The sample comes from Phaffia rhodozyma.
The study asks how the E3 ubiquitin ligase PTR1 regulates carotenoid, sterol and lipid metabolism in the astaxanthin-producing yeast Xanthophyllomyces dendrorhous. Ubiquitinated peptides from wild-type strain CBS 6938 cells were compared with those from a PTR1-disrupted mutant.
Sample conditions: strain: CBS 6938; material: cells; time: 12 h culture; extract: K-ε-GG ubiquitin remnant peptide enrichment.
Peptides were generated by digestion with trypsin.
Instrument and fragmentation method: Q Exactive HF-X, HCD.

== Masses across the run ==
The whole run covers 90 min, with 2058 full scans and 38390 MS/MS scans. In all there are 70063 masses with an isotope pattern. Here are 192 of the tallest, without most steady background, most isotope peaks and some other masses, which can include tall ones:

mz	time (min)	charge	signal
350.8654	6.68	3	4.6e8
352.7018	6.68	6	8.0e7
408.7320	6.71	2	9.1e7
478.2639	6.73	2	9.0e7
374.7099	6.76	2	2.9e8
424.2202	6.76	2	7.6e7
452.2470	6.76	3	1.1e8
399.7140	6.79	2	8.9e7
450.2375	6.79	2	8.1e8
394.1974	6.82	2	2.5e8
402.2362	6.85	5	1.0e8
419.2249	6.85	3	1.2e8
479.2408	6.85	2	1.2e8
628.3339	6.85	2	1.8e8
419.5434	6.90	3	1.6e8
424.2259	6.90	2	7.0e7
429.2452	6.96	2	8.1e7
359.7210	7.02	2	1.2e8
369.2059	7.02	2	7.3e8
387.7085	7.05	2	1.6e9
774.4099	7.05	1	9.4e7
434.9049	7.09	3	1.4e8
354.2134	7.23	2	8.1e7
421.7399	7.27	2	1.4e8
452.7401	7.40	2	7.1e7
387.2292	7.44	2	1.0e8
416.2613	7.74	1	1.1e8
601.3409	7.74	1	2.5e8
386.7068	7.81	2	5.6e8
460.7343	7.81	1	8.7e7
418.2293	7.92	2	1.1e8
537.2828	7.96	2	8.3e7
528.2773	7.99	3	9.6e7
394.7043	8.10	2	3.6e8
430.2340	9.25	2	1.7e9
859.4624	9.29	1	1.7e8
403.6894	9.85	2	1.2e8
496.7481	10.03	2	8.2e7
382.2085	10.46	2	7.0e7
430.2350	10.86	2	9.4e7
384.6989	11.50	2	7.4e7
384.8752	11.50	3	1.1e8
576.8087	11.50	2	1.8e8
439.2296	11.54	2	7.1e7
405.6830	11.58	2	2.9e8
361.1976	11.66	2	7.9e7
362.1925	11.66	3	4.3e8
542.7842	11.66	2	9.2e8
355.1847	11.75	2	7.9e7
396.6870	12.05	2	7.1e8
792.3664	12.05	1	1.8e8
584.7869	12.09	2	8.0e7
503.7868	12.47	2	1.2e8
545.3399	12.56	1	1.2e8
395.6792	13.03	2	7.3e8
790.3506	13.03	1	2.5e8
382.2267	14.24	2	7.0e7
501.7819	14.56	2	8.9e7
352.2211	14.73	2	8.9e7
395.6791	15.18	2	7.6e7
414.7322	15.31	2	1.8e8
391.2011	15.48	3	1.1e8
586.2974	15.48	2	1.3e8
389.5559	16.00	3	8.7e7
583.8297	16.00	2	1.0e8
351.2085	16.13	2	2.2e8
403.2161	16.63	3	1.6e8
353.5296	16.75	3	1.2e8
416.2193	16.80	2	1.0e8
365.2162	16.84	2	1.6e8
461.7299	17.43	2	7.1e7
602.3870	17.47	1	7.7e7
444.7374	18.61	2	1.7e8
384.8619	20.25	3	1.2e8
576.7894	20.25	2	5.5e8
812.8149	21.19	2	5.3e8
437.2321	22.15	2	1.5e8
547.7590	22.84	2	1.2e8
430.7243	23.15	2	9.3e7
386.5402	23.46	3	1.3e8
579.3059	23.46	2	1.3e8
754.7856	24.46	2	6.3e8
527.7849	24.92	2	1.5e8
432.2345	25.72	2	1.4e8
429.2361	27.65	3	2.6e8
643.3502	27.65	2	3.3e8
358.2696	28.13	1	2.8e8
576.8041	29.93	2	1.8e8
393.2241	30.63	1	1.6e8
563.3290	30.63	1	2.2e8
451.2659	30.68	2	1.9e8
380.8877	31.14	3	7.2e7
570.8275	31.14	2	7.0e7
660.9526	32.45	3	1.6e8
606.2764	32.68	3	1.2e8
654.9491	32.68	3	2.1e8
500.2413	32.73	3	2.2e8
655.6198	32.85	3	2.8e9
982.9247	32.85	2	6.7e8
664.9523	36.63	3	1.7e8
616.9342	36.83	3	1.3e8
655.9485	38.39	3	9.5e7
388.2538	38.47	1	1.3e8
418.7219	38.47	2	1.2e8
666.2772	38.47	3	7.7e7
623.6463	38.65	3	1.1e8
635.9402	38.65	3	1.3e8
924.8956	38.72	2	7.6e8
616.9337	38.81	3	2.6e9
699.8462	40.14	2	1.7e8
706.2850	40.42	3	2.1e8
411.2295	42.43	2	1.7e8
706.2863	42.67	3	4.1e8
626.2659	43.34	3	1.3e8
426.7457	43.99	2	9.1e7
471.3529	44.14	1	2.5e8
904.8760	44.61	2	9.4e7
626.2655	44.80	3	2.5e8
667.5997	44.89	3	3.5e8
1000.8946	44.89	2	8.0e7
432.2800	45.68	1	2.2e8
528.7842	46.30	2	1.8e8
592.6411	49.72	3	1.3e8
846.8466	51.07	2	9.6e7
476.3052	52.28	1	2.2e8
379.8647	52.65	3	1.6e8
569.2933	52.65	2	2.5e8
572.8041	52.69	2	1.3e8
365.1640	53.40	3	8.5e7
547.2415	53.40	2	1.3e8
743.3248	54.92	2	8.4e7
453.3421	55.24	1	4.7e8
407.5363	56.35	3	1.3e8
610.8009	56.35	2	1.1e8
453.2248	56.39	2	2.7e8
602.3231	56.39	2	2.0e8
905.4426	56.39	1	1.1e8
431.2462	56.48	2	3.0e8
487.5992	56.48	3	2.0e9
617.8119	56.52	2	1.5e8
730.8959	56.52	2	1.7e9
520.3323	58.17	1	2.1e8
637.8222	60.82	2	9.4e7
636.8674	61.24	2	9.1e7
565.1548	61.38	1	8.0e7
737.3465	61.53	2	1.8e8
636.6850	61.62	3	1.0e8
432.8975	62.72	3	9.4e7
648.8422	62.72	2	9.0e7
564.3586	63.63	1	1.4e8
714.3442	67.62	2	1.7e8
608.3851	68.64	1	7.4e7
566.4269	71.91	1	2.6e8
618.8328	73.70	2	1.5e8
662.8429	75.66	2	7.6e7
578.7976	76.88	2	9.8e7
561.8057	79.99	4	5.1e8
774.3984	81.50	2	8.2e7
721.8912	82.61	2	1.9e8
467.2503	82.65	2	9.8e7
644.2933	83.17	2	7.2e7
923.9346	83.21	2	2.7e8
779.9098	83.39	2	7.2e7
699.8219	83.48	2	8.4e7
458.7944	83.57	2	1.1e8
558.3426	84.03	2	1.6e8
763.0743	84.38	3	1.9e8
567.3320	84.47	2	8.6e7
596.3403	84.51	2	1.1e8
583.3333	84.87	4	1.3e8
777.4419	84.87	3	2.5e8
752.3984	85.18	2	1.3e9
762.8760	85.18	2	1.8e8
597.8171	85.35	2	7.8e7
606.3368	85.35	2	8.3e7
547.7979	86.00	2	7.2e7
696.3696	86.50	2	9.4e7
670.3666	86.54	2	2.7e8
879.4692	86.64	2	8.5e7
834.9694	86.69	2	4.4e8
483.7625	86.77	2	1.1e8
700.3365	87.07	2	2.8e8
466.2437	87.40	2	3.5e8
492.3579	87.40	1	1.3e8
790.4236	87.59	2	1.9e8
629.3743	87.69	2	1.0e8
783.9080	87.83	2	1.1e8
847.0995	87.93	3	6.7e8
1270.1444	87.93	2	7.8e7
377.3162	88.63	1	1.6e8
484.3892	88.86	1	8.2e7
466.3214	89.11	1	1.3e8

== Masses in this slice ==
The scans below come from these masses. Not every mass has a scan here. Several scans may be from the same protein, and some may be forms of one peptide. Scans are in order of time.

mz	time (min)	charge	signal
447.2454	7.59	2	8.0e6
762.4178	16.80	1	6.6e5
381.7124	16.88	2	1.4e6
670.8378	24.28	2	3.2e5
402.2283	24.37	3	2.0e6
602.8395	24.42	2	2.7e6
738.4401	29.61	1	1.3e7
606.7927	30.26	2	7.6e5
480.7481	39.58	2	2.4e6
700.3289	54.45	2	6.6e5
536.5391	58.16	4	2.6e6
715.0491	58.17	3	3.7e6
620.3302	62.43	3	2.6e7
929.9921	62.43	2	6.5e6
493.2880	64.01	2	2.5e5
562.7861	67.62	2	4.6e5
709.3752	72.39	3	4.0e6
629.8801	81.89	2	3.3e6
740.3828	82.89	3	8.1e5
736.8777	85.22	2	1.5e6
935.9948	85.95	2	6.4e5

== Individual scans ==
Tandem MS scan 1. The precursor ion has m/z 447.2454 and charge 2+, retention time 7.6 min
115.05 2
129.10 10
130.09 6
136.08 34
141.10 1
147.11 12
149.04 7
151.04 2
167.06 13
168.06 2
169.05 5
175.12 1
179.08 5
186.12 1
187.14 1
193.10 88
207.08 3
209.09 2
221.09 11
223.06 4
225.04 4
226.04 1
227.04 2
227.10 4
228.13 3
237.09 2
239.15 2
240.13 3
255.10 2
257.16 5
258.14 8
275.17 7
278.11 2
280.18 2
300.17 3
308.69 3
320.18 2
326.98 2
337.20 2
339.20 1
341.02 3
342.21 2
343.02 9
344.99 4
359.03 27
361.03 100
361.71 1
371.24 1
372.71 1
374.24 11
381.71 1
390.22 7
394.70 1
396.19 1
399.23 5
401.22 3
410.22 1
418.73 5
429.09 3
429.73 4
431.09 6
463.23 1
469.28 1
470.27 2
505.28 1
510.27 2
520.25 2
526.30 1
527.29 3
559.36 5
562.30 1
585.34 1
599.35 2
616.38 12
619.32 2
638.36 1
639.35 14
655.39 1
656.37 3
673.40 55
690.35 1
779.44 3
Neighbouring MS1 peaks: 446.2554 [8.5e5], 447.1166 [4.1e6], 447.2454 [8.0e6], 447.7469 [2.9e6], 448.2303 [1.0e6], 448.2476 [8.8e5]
What each peak is: 147.11 -> y(1), 275.17 -> y(2), 374.24 -> y(3), 616.38 -> y(4), 308.69 -> y(4) 2+, 673.40 -> y(5), 337.20 -> y(5) 2+, 418.73 -> y(6) 2+, 221.09 -> b(2), 278.11 -> b(3), 520.25 -> b(4), 619.32 -> b(5), 129.10 -> y(1)-H2O, 130.09 -> y(1)-NH3, 257.16 -> y(2)-H2O, 258.14 -> y(2)-NH3, 599.35 -> y(4)-NH3, 656.37 -> y(5)-NH3, 410.22 -> y(6)-NH3 2+, 193.10 -> a(2), 228.13 -> internal VQ, 300.17 -> internal GK[GG], 342.21 -> internal K[GG]V, 399.23 -> internal GK[GG]V, 463.23 -> internal YGK[GG], 470.27 -> internal K[GG]VQ, 527.29 -> internal GK[GG]VQ, 562.30 -> internal YGK[GG]V, 136.08 -> imm Y
First choice: GYGK[GG]VQK
Match confidence: near certain
Competing matches: none
Source protein: 60s ribosomal protein l7 (A0A0F7SQN3, Phaffia rhodozyma)

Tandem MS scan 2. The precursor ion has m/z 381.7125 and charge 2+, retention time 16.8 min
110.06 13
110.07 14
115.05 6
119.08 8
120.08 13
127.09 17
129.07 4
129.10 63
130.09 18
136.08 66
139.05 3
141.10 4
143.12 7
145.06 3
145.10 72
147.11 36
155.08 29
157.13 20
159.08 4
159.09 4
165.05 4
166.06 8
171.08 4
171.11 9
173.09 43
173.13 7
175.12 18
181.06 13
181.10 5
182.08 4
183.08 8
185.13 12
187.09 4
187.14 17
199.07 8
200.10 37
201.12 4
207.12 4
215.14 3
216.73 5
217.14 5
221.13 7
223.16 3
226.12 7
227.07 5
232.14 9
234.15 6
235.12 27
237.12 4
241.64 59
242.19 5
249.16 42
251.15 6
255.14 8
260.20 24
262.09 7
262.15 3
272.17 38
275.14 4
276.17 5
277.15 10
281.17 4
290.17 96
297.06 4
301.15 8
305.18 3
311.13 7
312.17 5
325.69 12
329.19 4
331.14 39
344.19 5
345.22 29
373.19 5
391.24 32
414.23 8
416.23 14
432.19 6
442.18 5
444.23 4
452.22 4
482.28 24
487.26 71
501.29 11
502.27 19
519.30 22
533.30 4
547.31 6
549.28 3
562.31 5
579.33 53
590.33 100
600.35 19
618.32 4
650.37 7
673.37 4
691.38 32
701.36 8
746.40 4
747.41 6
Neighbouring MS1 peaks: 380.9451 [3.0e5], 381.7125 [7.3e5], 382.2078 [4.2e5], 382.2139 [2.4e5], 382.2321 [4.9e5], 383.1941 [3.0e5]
What each peak is: 147.11 -> y(1), 260.20 -> y(2), 391.24 -> y(3), 519.30 -> y(4), 590.33 -> y(5), 691.38 -> y(6), 173.09 -> b(2), 129.10 -> y(1)-H2O, 130.09 -> y(1)-NH3, 242.19 -> y(2)-H2O, 501.29 -> y(4)-H2O, 502.27 -> y(4)-NH3, 673.37 -> y(6)-H2O, 155.08 -> b(2)-H2O, 226.12 -> b(3)-H2O, 145.10 -> a(2), 301.15 -> internal TAQ, 331.14 -> internal AQM, 373.19 -> internal QML, 432.19 -> internal TAQM, 444.23 -> internal AQML
First choice: ATAQMLK
Match confidence: near certain
Competing matches: none
Source protein: 60s ribosomal protein l7 (A0A0F7SQN3, Phaffia rhodozyma)
Probable second peptide in the scan: YLASGPR/2 at m/z 382.21, with 175.12 -> y(1), 272.17 -> y(2), 277.15 -> b(2), 329.19 -> y(3), 416.23 -> y(4), 487.26 -> y(5), 600.35 -> y(6)

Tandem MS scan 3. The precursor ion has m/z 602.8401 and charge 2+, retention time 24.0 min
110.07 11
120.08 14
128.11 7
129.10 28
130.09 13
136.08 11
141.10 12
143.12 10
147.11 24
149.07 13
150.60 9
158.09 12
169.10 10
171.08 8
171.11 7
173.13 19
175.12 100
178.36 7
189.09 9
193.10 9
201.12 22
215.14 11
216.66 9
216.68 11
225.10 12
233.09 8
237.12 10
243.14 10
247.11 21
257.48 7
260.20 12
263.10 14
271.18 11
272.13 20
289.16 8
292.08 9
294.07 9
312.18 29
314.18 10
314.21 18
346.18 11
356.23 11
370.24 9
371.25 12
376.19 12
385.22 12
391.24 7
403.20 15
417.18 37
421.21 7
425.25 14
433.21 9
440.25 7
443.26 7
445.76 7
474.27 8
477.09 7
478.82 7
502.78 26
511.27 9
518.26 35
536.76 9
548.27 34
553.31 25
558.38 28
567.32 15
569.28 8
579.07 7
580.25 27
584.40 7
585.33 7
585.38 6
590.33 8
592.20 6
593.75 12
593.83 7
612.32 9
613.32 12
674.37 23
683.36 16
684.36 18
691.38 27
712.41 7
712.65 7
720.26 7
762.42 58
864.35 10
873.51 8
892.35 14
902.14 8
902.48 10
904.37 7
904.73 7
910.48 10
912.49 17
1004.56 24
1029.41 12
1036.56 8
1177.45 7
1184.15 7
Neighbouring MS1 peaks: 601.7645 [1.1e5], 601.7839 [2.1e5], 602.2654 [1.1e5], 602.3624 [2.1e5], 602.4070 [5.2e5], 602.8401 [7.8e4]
Relative to scan 2, the neutral mass is about 442.26 Da heavier. The peaks in common include that scan's y(1), y(2), y(3), y(5) and y(6).
What each peak is: 147.11 -> y(1), 260.20 -> y(2), 391.24 -> y(3), 590.33 -> y(5), 691.38 -> y(6), 762.42 -> y(7), 1004.56 -> y(8), 502.78 -> y(8) 2+, 553.31 -> y(9) 2+, 201.12 -> b(2), 443.26 -> b(3), 129.10 -> y(1)-H2O, 130.09 -> y(1)-NH3, 425.25 -> b(3)-H2O, 173.13 -> a(2)
First choice: VTK[GG]ATAQMLK
Match confidence: near certain
Competing matches: none
Source protein: 60s ribosomal protein l7 (A0A0F7SQN3, Phaffia rhodozyma)

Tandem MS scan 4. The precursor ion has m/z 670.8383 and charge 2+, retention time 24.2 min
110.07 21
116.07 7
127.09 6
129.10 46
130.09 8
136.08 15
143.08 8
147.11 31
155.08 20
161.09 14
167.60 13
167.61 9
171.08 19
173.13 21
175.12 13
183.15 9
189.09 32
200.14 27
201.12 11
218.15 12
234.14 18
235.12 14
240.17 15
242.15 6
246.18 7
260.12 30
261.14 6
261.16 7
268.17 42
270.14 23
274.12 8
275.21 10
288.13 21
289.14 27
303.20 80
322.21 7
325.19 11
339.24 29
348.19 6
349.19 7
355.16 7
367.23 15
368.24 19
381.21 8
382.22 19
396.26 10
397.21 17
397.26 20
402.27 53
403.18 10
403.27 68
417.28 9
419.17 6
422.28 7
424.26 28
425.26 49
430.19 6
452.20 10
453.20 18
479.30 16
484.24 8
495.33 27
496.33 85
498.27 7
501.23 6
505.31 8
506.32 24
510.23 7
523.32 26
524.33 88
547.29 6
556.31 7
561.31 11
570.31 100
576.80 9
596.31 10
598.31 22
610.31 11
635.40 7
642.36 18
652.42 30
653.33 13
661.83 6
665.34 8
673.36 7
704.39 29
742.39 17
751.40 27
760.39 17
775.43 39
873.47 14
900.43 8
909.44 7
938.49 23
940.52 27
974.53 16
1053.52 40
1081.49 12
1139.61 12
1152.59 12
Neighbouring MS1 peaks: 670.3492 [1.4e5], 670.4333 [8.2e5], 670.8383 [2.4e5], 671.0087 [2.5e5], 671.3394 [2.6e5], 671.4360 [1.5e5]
What each peak is: 147.11 -> y(1), 275.21 -> y(2), 417.28 -> y(4), 704.39 -> y(7), 775.43 -> y(8), 938.49 -> y(9), 1053.52 -> y(10), 1152.59 -> y(11), 576.80 -> y(11) 2+, 189.09 -> b(2), 403.18 -> b(4), 129.10 -> y(1)-H2O, 130.09 -> y(1)-NH3, 171.08 -> b(2)-H2O, 270.14 -> b(3)-H2O, 161.09 -> a(2), 661.83 -> parent-H2O 2+, 136.08 -> imm Y
First choice: STVDYASAEAAKK
Match confidence: near certain
Competing matches: none
Source protein: Histone chaperone domain CHZ (A0A0F7SXL8, Phaffia rhodozyma)

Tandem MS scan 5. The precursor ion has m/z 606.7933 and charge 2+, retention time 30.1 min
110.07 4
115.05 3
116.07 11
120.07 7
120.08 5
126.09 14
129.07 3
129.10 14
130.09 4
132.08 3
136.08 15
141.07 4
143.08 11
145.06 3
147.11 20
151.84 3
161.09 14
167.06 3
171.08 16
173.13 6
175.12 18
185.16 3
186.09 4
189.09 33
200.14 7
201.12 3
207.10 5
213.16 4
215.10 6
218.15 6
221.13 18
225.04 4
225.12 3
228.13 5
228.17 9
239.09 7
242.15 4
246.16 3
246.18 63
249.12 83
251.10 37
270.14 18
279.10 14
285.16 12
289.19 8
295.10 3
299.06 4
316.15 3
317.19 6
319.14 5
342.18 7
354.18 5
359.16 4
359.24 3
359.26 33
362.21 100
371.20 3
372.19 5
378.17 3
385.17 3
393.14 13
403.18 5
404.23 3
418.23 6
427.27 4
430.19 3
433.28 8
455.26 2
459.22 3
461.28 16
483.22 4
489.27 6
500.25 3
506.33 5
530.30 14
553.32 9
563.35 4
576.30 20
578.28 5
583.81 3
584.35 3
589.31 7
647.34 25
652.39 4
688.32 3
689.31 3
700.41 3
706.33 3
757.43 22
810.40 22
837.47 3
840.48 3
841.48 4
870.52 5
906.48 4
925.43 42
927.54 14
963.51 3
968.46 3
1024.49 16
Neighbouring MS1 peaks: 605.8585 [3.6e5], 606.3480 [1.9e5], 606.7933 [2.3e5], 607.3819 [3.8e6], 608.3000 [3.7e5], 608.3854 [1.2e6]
Relative to scan 4, the neutral mass is about 128.09 Da lighter. Recurring here: that scan's b(2), b(4) and y(1). Shifted by that mass: scan 4's y(4) to 289.19 (y(3) here), y(7) to 576.30 (y(6) here), y(8) to 647.34 (y(7) here), y(9) to 810.40 (y(8) here), y(10) to 925.43 (y(9) here).
What each peak is: 147.11 -> y(1), 218.15 -> y(2), 289.19 -> y(3), 418.23 -> y(4), 489.27 -> y(5), 576.30 -> y(6), 647.34 -> y(7), 810.40 -> y(8), 925.43 -> y(9), 1024.49 -> y(10), 189.09 -> b(2), 403.18 -> b(4), 129.10 -> y(1)-H2O, 130.09 -> y(1)-NH3, 200.14 -> y(2)-H2O, 201.12 -> y(2)-NH3, 171.08 -> b(2)-H2O, 270.14 -> b(3)-H2O, 385.17 -> b(4)-H2O, 161.09 -> a(2), 316.15 -> internal TVD, 359.16 -> internal ASAE, 378.17 -> internal VDY, 136.08 -> imm Y
First choice: STVDYASAEAAK
Match confidence: near certain
Competing matches: none
Source protein: Histone chaperone domain CHZ (A0A0F7SXL8, Phaffia rhodozyma)

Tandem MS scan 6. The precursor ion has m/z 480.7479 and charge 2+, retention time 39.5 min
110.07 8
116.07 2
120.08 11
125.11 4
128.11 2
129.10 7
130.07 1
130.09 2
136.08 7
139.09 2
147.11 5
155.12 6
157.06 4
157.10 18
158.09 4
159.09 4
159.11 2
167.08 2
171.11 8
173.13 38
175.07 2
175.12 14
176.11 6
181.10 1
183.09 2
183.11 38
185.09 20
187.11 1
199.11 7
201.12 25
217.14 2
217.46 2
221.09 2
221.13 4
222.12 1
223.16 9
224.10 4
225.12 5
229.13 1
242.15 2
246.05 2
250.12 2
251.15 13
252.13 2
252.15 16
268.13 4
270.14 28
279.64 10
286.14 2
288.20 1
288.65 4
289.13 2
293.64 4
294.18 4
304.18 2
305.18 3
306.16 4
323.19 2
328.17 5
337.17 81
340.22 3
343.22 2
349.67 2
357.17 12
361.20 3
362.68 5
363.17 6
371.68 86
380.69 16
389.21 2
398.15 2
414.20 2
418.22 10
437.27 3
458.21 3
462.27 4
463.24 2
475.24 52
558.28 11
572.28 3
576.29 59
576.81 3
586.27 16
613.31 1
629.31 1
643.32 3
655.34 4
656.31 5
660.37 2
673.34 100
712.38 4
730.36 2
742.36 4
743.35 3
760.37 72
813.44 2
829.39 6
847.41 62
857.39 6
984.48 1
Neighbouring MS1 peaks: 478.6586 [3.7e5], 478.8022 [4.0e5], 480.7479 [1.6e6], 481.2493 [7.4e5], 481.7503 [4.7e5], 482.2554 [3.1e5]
What each peak is: 175.12 -> y(1), 361.20 -> y(2), 418.22 -> y(3), 475.24 -> y(4), 576.29 -> y(5), 288.65 -> y(5) 2+, 673.34 -> y(6), 337.17 -> y(6) 2+, 760.37 -> y(7), 380.69 -> y(7) 2+, 847.41 -> y(8), 201.12 -> b(2), 158.09 -> y(1)-NH3, 458.21 -> y(4)-NH3, 558.28 -> y(5)-H2O, 279.64 -> y(5)-H2O 2+, 655.34 -> y(6)-H2O, 656.31 -> y(6)-NH3, 328.17 -> y(6)-H2O 2+, 742.36 -> y(7)-H2O, 743.35 -> y(7)-NH3, 371.68 -> y(7)-H2O 2+, 829.39 -> y(8)-H2O, 183.11 -> b(2)-H2O, 270.14 -> b(3)-H2O, 173.13 -> a(2), 157.06 -> internal SS-H2O, 157.10 -> internal SP-CO, 167.08 -> internal SP-H2O, 171.11 -> internal PT-CO, 175.07 -> internal SS, 181.10 -> internal PT-H2O, 185.09 -> internal SP, 199.11 -> internal PT, 268.13 -> internal SPT-H2O, 286.14 -> internal SPT, 159.09 -> imm W
First choice: LSSPTGGWR
Match confidence: near certain
Competing matches: none
Source protein: 60s ribosomal protein l7 (A0A0F7SQN3, Phaffia rhodozyma)

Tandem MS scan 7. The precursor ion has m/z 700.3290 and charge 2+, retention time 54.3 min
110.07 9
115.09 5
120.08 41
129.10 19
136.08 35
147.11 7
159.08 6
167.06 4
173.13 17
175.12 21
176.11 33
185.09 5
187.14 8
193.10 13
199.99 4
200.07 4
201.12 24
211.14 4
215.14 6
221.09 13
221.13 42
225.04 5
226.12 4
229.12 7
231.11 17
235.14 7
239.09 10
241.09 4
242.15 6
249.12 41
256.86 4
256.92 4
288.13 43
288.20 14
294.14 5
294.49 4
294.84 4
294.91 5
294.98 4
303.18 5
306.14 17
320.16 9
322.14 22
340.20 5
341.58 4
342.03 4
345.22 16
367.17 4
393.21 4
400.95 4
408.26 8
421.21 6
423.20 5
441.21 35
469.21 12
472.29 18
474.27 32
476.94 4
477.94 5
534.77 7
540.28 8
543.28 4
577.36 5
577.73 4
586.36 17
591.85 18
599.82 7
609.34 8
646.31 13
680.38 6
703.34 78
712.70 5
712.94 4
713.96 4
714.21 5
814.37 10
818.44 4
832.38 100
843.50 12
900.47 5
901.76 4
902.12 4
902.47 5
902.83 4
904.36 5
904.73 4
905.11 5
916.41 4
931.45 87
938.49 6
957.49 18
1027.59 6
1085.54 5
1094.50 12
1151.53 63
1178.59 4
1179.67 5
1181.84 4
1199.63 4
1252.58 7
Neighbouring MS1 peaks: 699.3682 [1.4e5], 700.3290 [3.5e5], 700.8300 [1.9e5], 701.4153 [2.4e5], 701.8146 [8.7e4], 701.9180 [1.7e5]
What each peak is: 175.12 -> y(1), 288.20 -> y(2), 345.22 -> y(3), 474.27 -> y(4), 646.31 -> y(6), 703.34 -> y(7), 832.38 -> y(8), 931.45 -> y(9), 1094.50 -> y(10), 1151.53 -> y(11), 1252.58 -> y(12), 249.12 -> b(2), 306.14 -> b(3), 469.21 -> b(4), 814.37 -> y(8)-H2O, 231.11 -> b(2)-H2O, 288.13 -> b(3)-H2O, 221.13 -> a(2), 441.21 -> a(4), 159.08 -> internal TG, 193.10 -> internal GY-CO, 201.12 -> internal VE-CO, 221.09 -> internal GY, 229.12 -> internal VE, 320.16 -> internal GYV, 322.14 -> internal TGY, 421.21 -> internal TGYV, 120.08 -> imm F, 136.08 -> imm Y
First choice: FTGYVEGGDEGLR
Match confidence: near certain
Competing matches: none
Source protein: 60s ribosomal protein l7 (A0A0F7SQN3, Phaffia rhodozyma)

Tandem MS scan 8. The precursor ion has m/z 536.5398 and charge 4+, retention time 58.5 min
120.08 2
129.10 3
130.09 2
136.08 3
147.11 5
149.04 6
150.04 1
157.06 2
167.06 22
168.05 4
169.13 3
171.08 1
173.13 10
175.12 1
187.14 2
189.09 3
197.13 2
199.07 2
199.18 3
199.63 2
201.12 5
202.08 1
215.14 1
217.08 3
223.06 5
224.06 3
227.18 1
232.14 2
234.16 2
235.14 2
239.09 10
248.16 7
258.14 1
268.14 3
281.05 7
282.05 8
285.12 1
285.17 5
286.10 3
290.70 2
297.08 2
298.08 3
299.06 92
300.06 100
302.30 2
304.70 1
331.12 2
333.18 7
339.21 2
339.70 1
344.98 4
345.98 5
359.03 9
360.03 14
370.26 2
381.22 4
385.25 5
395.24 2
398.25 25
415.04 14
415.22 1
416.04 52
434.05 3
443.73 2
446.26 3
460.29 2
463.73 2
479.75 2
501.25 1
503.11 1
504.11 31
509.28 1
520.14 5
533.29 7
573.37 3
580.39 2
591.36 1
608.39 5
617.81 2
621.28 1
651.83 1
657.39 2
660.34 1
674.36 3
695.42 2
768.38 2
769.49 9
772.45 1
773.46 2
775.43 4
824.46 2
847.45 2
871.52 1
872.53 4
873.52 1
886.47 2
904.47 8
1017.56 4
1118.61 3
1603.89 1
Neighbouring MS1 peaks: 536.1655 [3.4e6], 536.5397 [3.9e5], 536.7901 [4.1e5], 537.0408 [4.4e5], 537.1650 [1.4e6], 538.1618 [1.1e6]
What each peak is: 147.11 -> y(1), 333.18 -> y(3), 446.26 -> y(4), 533.29 -> y(5), 775.43 -> y(6), 904.47 -> y(7), 1017.56 -> y(8), 509.28 -> y(8) 2+, 1118.61 -> y(9), 660.34 -> y(11) 2+, 768.38 -> y(13) 2+, 285.17 -> b(2), 398.25 -> b(3), 199.63 -> b(3) 2+, 248.16 -> b(4) 2+, 608.39 -> b(5), 304.70 -> b(5) 2+, 695.42 -> b(6), 824.46 -> b(7), 129.10 -> y(1)-H2O, 130.09 -> y(1)-NH3, 258.14 -> y(2)-H2O, 886.47 -> y(7)-H2O, 443.73 -> y(7)-H2O 2+, 651.83 -> y(11)-NH3 2+, 268.14 -> b(2)-NH3, 381.22 -> b(3)-NH3, 591.36 -> b(5)-NH3, 339.21 -> b(6)-H2O 2+, 339.70 -> b(6)-NH3 2+, 370.26 -> a(3), 580.39 -> a(5)
First choice: QRIPLSENSTIEK[GG]SLGEK
Match confidence: near certain
Competing matches: none
Source protein: 60s ribosomal protein l7 (A0A0F7SQN3, Phaffia rhodozyma)

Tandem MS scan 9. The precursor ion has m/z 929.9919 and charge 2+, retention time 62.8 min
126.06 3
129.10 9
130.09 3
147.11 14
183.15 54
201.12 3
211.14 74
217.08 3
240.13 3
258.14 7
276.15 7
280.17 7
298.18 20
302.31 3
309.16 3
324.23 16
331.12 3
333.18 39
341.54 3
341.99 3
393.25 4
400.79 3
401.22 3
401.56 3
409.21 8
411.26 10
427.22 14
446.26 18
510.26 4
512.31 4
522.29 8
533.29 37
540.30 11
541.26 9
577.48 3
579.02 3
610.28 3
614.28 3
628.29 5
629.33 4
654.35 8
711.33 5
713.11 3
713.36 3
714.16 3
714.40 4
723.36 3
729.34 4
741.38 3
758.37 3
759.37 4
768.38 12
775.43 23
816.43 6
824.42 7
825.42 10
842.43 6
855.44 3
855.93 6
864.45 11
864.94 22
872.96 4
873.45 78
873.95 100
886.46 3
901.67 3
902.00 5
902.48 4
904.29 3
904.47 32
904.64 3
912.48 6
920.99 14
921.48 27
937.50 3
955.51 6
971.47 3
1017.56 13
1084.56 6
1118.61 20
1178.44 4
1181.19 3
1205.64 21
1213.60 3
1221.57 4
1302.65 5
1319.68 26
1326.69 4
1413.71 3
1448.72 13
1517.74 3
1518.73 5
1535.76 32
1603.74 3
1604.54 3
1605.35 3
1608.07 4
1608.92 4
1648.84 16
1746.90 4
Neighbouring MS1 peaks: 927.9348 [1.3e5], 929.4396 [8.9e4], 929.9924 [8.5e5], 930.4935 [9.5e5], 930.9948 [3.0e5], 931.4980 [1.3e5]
Compared with scan 8, this peptide measures about 284.16 Da lighter. Recurring here: that scan's y(3), y(4), y(5), y(6), y(7), y(8), y(9) and y(13) 2+. Moved by the same mass: scan 8's b(5) to 324.23 (b(3) here), b(6) to 411.26 (b(4) here), b(7) to 540.30 (b(5) here).
What each peak is: 147.11 -> y(1), 276.15 -> y(2), 333.18 -> y(3), 446.26 -> y(4), 533.29 -> y(5), 775.43 -> y(6), 904.47 -> y(7), 1017.56 -> y(8), 1118.61 -> y(9), 1205.64 -> y(10), 1319.68 -> y(11), 1448.72 -> y(12), 1535.76 -> y(13), 768.38 -> y(13) 2+, 1648.84 -> y(14), 873.45 -> y(15) 2+, 211.14 -> b(2), 324.23 -> b(3), 411.26 -> b(4), 540.30 -> b(5), 654.35 -> b(6), 741.38 -> b(7), 842.43 -> b(8), 955.51 -> b(9), 1084.56 -> b(10), 1326.69 -> b(11), 1413.71 -> b(12), 129.10 -> y(1)-H2O, 130.09 -> y(1)-NH3, 258.14 -> y(2)-H2O, 886.46 -> y(7)-H2O, 1302.65 -> y(11)-NH3, 1517.74 -> y(13)-H2O, 1518.73 -> y(13)-NH3, 759.37 -> y(13)-H2O 2+, 864.45 -> y(15)-H2O 2+, 864.94 -> y(15)-NH3 2+, 393.25 -> b(4)-H2O, 522.29 -> b(5)-H2O, 723.36 -> b(7)-H2O, 824.42 -> b(8)-H2O, 937.50 -> b(9)-H2O, 183.15 -> a(2), 512.31 -> a(5), 920.99 -> parent-H2O 2+, 921.48 -> parent-NH3 2+, 201.12 -> internal LS, 217.08 -> internal SE, 280.17 -> internal PLS-H2O, 298.18 -> internal PLS, 331.12 -> internal SEN, 427.22 -> internal PLSE, 541.26 -> internal PLSEN, 628.29 -> internal PLSENS, 873.95 -> y(15) 2+ M+1
First choice: IPLSENSTIEK[GG]SLGEK
Match confidence: near certain
Competing matches: none
Source protein: 60s ribosomal protein l7 (A0A0F7SQN3, Phaffia rhodozyma)

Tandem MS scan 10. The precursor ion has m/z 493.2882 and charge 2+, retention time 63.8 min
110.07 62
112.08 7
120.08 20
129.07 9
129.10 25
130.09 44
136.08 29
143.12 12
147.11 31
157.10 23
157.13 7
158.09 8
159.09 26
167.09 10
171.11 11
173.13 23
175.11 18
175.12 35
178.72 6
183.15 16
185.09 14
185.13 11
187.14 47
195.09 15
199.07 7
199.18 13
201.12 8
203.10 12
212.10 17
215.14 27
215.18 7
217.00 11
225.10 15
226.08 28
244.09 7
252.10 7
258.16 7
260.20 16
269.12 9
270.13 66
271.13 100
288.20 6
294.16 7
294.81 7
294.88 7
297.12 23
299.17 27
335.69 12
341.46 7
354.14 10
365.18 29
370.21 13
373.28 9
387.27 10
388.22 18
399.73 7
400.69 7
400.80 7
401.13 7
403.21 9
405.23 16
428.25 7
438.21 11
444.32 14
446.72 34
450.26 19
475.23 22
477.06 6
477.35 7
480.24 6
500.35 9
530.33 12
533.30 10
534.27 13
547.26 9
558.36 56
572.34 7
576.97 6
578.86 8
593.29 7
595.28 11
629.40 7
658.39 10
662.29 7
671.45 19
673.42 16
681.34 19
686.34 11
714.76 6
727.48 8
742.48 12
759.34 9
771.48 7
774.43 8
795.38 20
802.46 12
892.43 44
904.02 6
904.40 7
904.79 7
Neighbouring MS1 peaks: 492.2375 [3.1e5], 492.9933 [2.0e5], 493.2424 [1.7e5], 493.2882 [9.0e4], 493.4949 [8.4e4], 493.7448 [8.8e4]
What each peak is: 147.11 -> y(1), 260.20 -> y(2), 373.28 -> y(3), 444.32 -> y(4), 558.36 -> y(5), 742.48 -> y(7), 244.09 -> b(2), 129.10 -> y(1)-H2O, 130.09 -> y(1)-NH3, 226.08 -> b(2)-H2O, 297.12 -> b(3)-H2O, 595.28 -> b(6)-H2O
First choice: ENAINALIK
Match confidence: near certain
Competing matches: none
Source protein: 60s ribosomal protein l7 (A0A0F7SQN3, Phaffia rhodozyma)

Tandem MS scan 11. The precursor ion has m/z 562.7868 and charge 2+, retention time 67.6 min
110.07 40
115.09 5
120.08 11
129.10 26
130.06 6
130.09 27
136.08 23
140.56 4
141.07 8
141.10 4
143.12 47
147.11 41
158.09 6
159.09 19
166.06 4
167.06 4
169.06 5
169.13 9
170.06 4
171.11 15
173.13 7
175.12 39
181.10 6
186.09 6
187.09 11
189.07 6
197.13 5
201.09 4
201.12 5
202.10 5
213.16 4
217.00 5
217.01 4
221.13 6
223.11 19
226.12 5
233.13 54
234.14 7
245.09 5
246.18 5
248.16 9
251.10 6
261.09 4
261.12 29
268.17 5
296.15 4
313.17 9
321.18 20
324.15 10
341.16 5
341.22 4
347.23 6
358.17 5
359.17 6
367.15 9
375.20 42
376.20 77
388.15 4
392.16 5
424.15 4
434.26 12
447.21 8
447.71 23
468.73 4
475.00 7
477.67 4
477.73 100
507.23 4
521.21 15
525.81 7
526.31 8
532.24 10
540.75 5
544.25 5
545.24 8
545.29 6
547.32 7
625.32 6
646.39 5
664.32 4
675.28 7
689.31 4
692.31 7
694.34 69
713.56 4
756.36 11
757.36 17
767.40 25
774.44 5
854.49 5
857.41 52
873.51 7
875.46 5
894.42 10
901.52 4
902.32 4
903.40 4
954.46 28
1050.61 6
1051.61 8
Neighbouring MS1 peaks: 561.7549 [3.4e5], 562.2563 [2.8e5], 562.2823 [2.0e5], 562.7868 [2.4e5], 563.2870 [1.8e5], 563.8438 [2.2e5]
What each peak is: 147.11 -> y(1), 234.14 -> y(2), 321.18 -> y(3), 434.26 -> y(4), 694.34 -> y(6), 857.41 -> y(7), 954.46 -> y(8), 477.73 -> y(8) 2+, 171.11 -> b(2), 268.17 -> b(3), 129.10 -> y(1)-H2O, 130.09 -> y(1)-NH3, 468.73 -> y(8)-H2O 2+, 544.25 -> b(5)-H2O, 143.12 -> a(2), 392.16 -> internal PYM, 424.15 -> internal YME, 521.21 -> internal PYME, 136.08 -> imm Y
First choice: GLPYMEISSK
Match confidence: near certain
Competing matches: none
Source protein: GSP1 (GSP1, A0A0F7SFB6, Phaffia rhodozyma)

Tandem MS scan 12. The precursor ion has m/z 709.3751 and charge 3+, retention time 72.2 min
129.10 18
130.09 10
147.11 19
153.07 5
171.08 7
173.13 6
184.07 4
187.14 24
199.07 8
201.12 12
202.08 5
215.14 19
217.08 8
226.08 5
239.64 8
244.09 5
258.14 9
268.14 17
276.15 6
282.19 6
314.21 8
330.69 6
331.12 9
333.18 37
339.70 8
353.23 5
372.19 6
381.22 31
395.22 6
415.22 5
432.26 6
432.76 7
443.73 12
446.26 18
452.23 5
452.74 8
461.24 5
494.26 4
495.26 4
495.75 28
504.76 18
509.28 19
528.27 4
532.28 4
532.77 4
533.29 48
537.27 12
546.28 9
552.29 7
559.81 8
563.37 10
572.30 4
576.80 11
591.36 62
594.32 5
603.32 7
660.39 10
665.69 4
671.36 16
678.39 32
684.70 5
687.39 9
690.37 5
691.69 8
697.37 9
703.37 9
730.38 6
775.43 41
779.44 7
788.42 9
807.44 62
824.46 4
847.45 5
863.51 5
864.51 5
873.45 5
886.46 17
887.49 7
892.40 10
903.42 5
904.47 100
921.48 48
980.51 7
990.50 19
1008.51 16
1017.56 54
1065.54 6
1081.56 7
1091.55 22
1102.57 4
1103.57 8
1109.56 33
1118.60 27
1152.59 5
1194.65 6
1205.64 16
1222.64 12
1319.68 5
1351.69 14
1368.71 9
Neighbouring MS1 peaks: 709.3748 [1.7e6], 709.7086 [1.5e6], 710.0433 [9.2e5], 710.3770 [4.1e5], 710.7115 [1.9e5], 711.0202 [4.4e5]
Relative to scan 8, this peptide measures about 17.03 Da lighter. Shared peaks include that scan's y(3), y(4), y(5), y(6), y(7), y(8), y(8) 2+ and y(9). Moved by the same mass, divided by the ion's charge: scan 8's b(2) to 268.14, b(3) to 381.22, b(4) 2+ to 239.64, b(5) to 591.36, b(6) to 678.39.
What each peak is: 147.11 -> y(1), 276.15 -> y(2), 333.18 -> y(3), 446.26 -> y(4), 533.29 -> y(5), 775.43 -> y(6), 904.47 -> y(7), 452.74 -> y(7) 2+, 1017.56 -> y(8), 509.28 -> y(8) 2+, 1118.60 -> y(9), 559.81 -> y(9) 2+, 1205.64 -> y(10), 603.32 -> y(10) 2+, 1319.68 -> y(11), 873.45 -> y(15) 2+, 268.14 -> b(2), 381.22 -> b(3), 239.64 -> b(4) 2+, 591.36 -> b(5), 678.39 -> b(6), 339.70 -> b(6) 2+, 807.44 -> b(7), 921.48 -> b(8), 461.24 -> b(8) 2+, 1008.51 -> b(9), 504.76 -> b(9) 2+, 1109.56 -> b(10), 1222.64 -> b(11), 1351.69 -> b(12), 990.50 -> b(17) 2+, 129.10 -> y(1)-H2O, 130.09 -> y(1)-NH3, 258.14 -> y(2)-H2O, 886.46 -> y(7)-H2O, 443.73 -> y(7)-H2O 2+, 594.32 -> y(10)-H2O 2+, 660.39 -> b(6)-H2O, 330.69 -> b(6)-H2O 2+, 395.22 -> b(7)-H2O 2+, 452.23 -> b(8)-H2O 2+, 495.75 -> b(9)-H2O 2+, 1091.55 -> b(10)-H2O, 546.28 -> b(10)-H2O 2+, 353.23 -> a(3), 563.37 -> a(5), 779.44 -> a(7), 980.51 -> a(9), 1081.56 -> a(10), 1194.65 -> a(11), 703.37 -> parent-H2O 3+, 173.13 -> internal LS-CO, 184.07 -> internal NS-H2O, 187.14 -> internal TI-CO, 199.07 -> internal SE-H2O, 201.12 -> internal LS, 202.08 -> internal NS, 215.14 -> internal TI, 217.08 -> internal SE, 226.08 -> internal EN-H2O, 244.09 -> internal EN, 331.12 -> internal SEN, 372.19 -> internal EK[GG], 572.30 -> internal IEK[GG]S
First choice: [Gln->pyro-Glu]-QRIPLSENSTIEK[GG]SLGEK
Match confidence: near certain
Competing matches: none
Source protein: 60s ribosomal protein l7 (A0A0F7SQN3, Phaffia rhodozyma)

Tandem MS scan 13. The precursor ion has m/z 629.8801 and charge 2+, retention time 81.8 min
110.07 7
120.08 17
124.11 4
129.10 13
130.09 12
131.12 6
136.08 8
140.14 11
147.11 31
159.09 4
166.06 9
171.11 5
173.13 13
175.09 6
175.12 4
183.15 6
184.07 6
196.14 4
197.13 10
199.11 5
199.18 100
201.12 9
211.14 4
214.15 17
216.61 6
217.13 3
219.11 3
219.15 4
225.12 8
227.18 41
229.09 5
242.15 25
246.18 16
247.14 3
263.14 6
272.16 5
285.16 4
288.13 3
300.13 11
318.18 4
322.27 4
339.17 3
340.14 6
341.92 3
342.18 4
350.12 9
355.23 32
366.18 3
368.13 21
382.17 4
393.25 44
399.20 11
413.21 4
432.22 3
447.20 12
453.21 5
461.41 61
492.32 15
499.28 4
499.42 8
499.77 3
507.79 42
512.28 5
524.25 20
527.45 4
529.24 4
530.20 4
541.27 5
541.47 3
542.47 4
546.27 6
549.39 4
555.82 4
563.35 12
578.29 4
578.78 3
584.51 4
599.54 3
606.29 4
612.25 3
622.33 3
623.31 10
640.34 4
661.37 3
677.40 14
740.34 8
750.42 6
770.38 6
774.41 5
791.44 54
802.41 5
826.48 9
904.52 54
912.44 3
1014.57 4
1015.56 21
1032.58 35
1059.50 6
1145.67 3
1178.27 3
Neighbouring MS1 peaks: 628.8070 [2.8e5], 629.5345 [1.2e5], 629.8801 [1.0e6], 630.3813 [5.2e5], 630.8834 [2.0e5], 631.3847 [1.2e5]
What each peak is: 147.11 -> y(1), 246.18 -> y(2), 393.25 -> y(3), 492.32 -> y(4), 563.35 -> y(5), 677.40 -> y(6), 791.44 -> y(7), 904.52 -> y(8), 1032.58 -> y(9), 1145.67 -> y(10), 227.18 -> b(2), 355.23 -> b(3), 129.10 -> y(1)-H2O, 130.09 -> y(1)-NH3, 774.41 -> y(7)-NH3, 1015.56 -> y(9)-NH3, 750.42 -> b(7)-NH3, 199.18 -> a(2), 171.11 -> internal AV, 214.15 -> internal LQ-CO, 219.15 -> internal VF-CO, 229.09 -> internal NN, 242.15 -> internal LQ, 247.14 -> internal VF, 285.16 -> internal NAV, 300.13 -> internal NNA, 318.18 -> internal AVF, 342.18 -> internal INN, 399.20 -> internal NNAV, 413.21 -> internal INNA, 432.22 -> internal NAVF, 120.08 -> imm F
First choice: LLQINNAVFVK
Match confidence: near certain
Competing matches: none
Source protein: 60s ribosomal protein l7 (A0A0F7SQN3, Phaffia rhodozyma)

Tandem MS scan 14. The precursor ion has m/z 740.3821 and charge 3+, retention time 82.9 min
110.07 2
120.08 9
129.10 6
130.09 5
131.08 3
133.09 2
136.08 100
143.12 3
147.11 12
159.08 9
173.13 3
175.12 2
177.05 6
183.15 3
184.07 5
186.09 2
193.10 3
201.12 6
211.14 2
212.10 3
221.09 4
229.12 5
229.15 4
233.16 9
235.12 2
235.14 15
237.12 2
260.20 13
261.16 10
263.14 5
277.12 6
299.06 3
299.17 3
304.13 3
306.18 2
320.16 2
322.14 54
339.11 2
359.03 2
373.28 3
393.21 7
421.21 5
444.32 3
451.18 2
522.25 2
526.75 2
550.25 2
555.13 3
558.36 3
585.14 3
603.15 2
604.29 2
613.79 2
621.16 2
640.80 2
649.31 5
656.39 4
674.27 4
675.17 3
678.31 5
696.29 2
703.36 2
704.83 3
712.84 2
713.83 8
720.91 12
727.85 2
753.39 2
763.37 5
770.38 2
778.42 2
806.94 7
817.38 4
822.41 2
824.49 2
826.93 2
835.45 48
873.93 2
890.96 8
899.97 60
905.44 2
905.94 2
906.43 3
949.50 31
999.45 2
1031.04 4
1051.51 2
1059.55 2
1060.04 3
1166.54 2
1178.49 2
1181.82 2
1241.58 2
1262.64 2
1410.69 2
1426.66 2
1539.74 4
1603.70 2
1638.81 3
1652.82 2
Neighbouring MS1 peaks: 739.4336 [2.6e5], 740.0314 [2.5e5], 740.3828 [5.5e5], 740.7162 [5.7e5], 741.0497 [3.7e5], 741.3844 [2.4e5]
Compared with scan 10, the neutral mass is about 1233.56 Da heavier. Shared peaks include that scan's y(1), y(2), y(3), y(4) and y(5).
What each peak is: 147.11 -> y(1), 260.20 -> y(2), 373.28 -> y(3), 444.32 -> y(4), 558.36 -> y(5), 656.39 -> y(12) 2+, 720.91 -> y(13) 2+, 778.42 -> y(14) 2+, 806.94 -> y(15) 2+, 835.45 -> y(16) 2+, 899.97 -> y(17) 2+, 949.50 -> y(18) 2+, 1031.04 -> y(19) 2+, 1059.55 -> y(20) 2+, 159.08 -> b(2), 322.14 -> b(3), 421.21 -> b(4), 550.25 -> b(5), 129.10 -> y(1)-H2O, 130.09 -> y(1)-NH3, 826.93 -> y(16)-NH3 2+, 890.96 -> y(17)-H2O 2+, 304.13 -> b(3)-H2O, 131.08 -> a(2), 393.21 -> a(4), 522.25 -> a(5), 186.09 -> internal NA, 193.10 -> internal GY-CO, 201.12 -> internal VE-CO, 221.09 -> internal GY, 229.12 -> internal VE, 235.14 -> internal YV-CO, 263.14 -> internal YV, 299.17 -> internal NAI, 320.16 -> internal GYV, 136.08 -> imm Y, 1060.04 -> y(20) 2+ M+1
First choice: TGYVEGGDEGLRENAINALIK
Match confidence: near certain
Competing matches: none
Source protein: 60s ribosomal protein l7 (A0A0F7SQN3, Phaffia rhodozyma)

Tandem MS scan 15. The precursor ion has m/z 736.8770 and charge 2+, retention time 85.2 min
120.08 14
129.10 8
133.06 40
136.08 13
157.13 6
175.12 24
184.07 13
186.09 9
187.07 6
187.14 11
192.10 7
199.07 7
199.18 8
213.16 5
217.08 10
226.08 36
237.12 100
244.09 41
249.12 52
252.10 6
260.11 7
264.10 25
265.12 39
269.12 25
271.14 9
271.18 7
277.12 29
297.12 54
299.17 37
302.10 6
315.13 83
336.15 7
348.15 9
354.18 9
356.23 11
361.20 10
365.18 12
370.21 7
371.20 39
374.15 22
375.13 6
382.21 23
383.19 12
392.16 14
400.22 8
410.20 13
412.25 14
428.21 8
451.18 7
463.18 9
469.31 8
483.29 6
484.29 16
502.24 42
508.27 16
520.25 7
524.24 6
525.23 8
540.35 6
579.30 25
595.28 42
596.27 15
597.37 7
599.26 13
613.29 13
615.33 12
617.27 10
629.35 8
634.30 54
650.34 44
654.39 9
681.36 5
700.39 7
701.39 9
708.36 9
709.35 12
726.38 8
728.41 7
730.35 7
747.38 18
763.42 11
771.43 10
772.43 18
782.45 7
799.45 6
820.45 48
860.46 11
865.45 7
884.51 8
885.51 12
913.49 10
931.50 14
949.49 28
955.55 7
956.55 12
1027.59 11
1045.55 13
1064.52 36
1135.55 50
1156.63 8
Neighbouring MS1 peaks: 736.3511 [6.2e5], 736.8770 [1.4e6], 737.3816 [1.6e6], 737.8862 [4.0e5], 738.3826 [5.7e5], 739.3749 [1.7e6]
Against scan 10, the neutral mass is about 487.18 Da heavier. The peaks in common include that scan's b(2). Shifted by that mass: that scan's y(1) to 634.30 (y(4) here), y(2) to 747.38 (y(5) here), y(3) to 860.46 (y(6) here), y(4) to 931.50 (y(7) here), y(5) to 1045.55 (y(8) here).
What each peak is: 133.06 -> y(1), 264.10 -> y(2), 392.16 -> y(3), 634.30 -> y(4), 747.38 -> y(5), 860.46 -> y(6), 931.50 -> y(7), 1045.55 -> y(8), 244.09 -> b(2), 315.13 -> b(3), 428.21 -> b(4), 613.29 -> b(6), 726.38 -> b(7), 374.15 -> y(3)-H2O, 375.13 -> y(3)-NH3, 617.27 -> y(4)-NH3, 730.35 -> y(5)-NH3, 226.08 -> b(2)-H2O, 297.12 -> b(3)-H2O, 410.20 -> b(4)-H2O, 524.24 -> b(5)-H2O, 525.23 -> b(5)-NH3, 595.28 -> b(6)-H2O, 596.27 -> b(6)-NH3, 708.36 -> b(7)-H2O, 709.35 -> b(7)-NH3, 400.22 -> a(4), 299.17 -> internal NAI, 370.21 -> internal AINA, 412.25 -> internal INAL, 469.31 -> internal LIK[GG], 484.29 -> internal IK[GG]Q, 502.24 -> internal K[GG]QM, 540.35 -> internal ALIK[GG], 597.37 -> internal LIK[GG]Q, 615.33 -> internal IK[GG]QM
First choice: ENAINALIK[GG]QMN
Match confidence: near certain
Competing matches: none
Source protein: 60s ribosomal protein l7 (A0A0F7SQN3, Phaffia rhodozyma)

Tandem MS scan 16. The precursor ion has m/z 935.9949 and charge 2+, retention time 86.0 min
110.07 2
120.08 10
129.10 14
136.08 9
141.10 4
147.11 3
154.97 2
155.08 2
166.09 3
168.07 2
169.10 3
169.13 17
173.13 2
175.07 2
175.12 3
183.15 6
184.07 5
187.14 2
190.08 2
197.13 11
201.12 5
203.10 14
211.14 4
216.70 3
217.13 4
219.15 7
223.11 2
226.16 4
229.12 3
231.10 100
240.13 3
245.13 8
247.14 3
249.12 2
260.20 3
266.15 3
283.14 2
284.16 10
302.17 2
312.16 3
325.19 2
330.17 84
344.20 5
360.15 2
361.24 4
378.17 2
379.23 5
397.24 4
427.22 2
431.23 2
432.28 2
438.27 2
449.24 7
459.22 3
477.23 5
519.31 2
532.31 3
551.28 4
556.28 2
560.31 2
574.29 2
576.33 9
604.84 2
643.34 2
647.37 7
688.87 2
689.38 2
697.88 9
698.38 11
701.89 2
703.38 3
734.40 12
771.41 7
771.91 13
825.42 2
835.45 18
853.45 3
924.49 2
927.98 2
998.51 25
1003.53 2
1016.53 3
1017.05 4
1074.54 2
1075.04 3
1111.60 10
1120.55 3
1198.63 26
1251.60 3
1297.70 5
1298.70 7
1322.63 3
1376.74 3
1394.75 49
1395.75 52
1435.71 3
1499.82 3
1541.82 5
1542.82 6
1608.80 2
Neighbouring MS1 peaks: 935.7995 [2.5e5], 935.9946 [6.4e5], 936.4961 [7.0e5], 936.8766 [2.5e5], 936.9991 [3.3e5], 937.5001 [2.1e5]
What each peak is: 147.11 -> y(1), 260.20 -> y(2), 361.24 -> y(3), 432.28 -> y(4), 519.31 -> y(5), 576.33 -> y(6), 647.37 -> y(7), 734.40 -> y(8), 835.45 -> y(9), 998.51 -> y(10), 1111.60 -> y(11), 1198.63 -> y(12), 1297.70 -> y(13), 1394.75 -> y(14), 697.88 -> y(14) 2+, 1541.82 -> y(15), 771.41 -> y(15) 2+, 231.10 -> b(2), 330.17 -> b(3), 477.23 -> b(4), 574.29 -> b(5), 129.10 -> y(1)-H2O, 1376.74 -> y(14)-H2O, 688.87 -> y(14)-H2O 2+, 312.16 -> b(3)-H2O, 459.22 -> b(4)-H2O, 556.28 -> b(5)-H2O, 203.10 -> a(2), 302.17 -> a(3), 449.24 -> a(4), 169.13 -> internal PV-CO, 173.13 -> internal SL-CO, 197.13 -> internal PV, 201.12 -> internal SL, 217.13 -> internal FP-CO, 219.15 -> internal VF-CO, 229.12 -> internal EV, 245.13 -> internal FP, 247.14 -> internal VF, 266.15 -> internal PVS-H2O, 284.16 -> internal PVS, 344.20 -> internal VFP, 397.24 -> internal PVSL, 431.23 -> internal FPVS, 560.31 -> internal PVSLY, 120.08 -> imm F, 136.08 -> imm Y, 689.38 -> y(14)-H2O 2+ M+1, 698.38 -> y(14) 2+ M+1, 1298.70 -> y(13) M+1, 1395.75 -> y(14) M+1, 1542.82 -> y(15) M+1
First choice: TEVFPVSLYTSAGSATLK
Match confidence: near certain
Competing matches: none
Source protein: GSP1 (GSP1, A0A0F7SFB6, Phaffia rhodozyma)

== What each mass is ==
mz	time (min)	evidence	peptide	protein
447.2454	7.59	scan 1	GYGK[GG]VQK	60s ribosomal protein l7 (A0A0F7SQN3)
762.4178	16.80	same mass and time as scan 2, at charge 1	ATAQMLK	60s ribosomal protein l7 (A0A0F7SQN3)
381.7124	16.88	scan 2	ATAQMLK	60s ribosomal protein l7 (A0A0F7SQN3)
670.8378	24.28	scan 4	STVDYASAEAAKK	Histone chaperone domain CHZ (A0A0F7SXL8)
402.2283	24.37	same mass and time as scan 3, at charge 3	VTK[GG]ATAQMLK	60s ribosomal protein l7 (A0A0F7SQN3)
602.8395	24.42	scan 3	VTK[GG]ATAQMLK	60s ribosomal protein l7 (A0A0F7SQN3)
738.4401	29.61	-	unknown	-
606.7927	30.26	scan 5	STVDYASAEAAK	Histone chaperone domain CHZ (A0A0F7SXL8)
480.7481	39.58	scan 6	LSSPTGGWR	60s ribosomal protein l7 (A0A0F7SQN3)
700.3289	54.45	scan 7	FTGYVEGGDEGLR	60s ribosomal protein l7 (A0A0F7SQN3)
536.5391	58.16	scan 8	QRIPLSENSTIEK[GG]SLGEK	60s ribosomal protein l7 (A0A0F7SQN3)
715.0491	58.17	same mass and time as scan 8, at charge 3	QRIPLSENSTIEK[GG]SLGEK	60s ribosomal protein l7 (A0A0F7SQN3)
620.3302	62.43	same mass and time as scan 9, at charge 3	IPLSENSTIEK[GG]SLGEK	60s ribosomal protein l7 (A0A0F7SQN3)
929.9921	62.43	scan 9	IPLSENSTIEK[GG]SLGEK	60s ribosomal protein l7 (A0A0F7SQN3)
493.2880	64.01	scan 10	ENAINALIK	60s ribosomal protein l7 (A0A0F7SQN3)
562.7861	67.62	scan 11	GLPYMEISSK	GSP1
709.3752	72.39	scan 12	[Gln->pyro-Glu]-QRIPLSENSTIEK[GG]SLGEK	60s ribosomal protein l7 (A0A0F7SQN3)
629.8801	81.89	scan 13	LLQINNAVFVK	60s ribosomal protein l7 (A0A0F7SQN3)
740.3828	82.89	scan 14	TGYVEGGDEGLRENAINALIK	60s ribosomal protein l7 (A0A0F7SQN3)
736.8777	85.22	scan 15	ENAINALIK[GG]QMN	60s ribosomal protein l7 (A0A0F7SQN3)
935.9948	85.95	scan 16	TEVFPVSLYTSAGSATLK	GSP1

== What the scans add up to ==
- Scans 1, 2, 3, 6, 7, 8, 9, 10, 12, 13, 14 and 15: 11 peptides of 60s ribosomal protein l7 (A0A0F7SQN3, Phaffia rhodozyma). These scans cover residues 115-135, 159-183, 214-222 and 226-250 of its 250 residues.
- Scans 4 and 5: 2 peptides of Histone chaperone domain CHZ (A0A0F7SXL8, Phaffia rhodozyma). These scans cover residues 85-97 of its 122 residues.
- Scans 11 and 16: 2 peptides of GSP1 (GSP1, A0A0F7SFB6, Phaffia rhodozyma). These scans cover residues 40-57 and 143-152 of its 205 residues.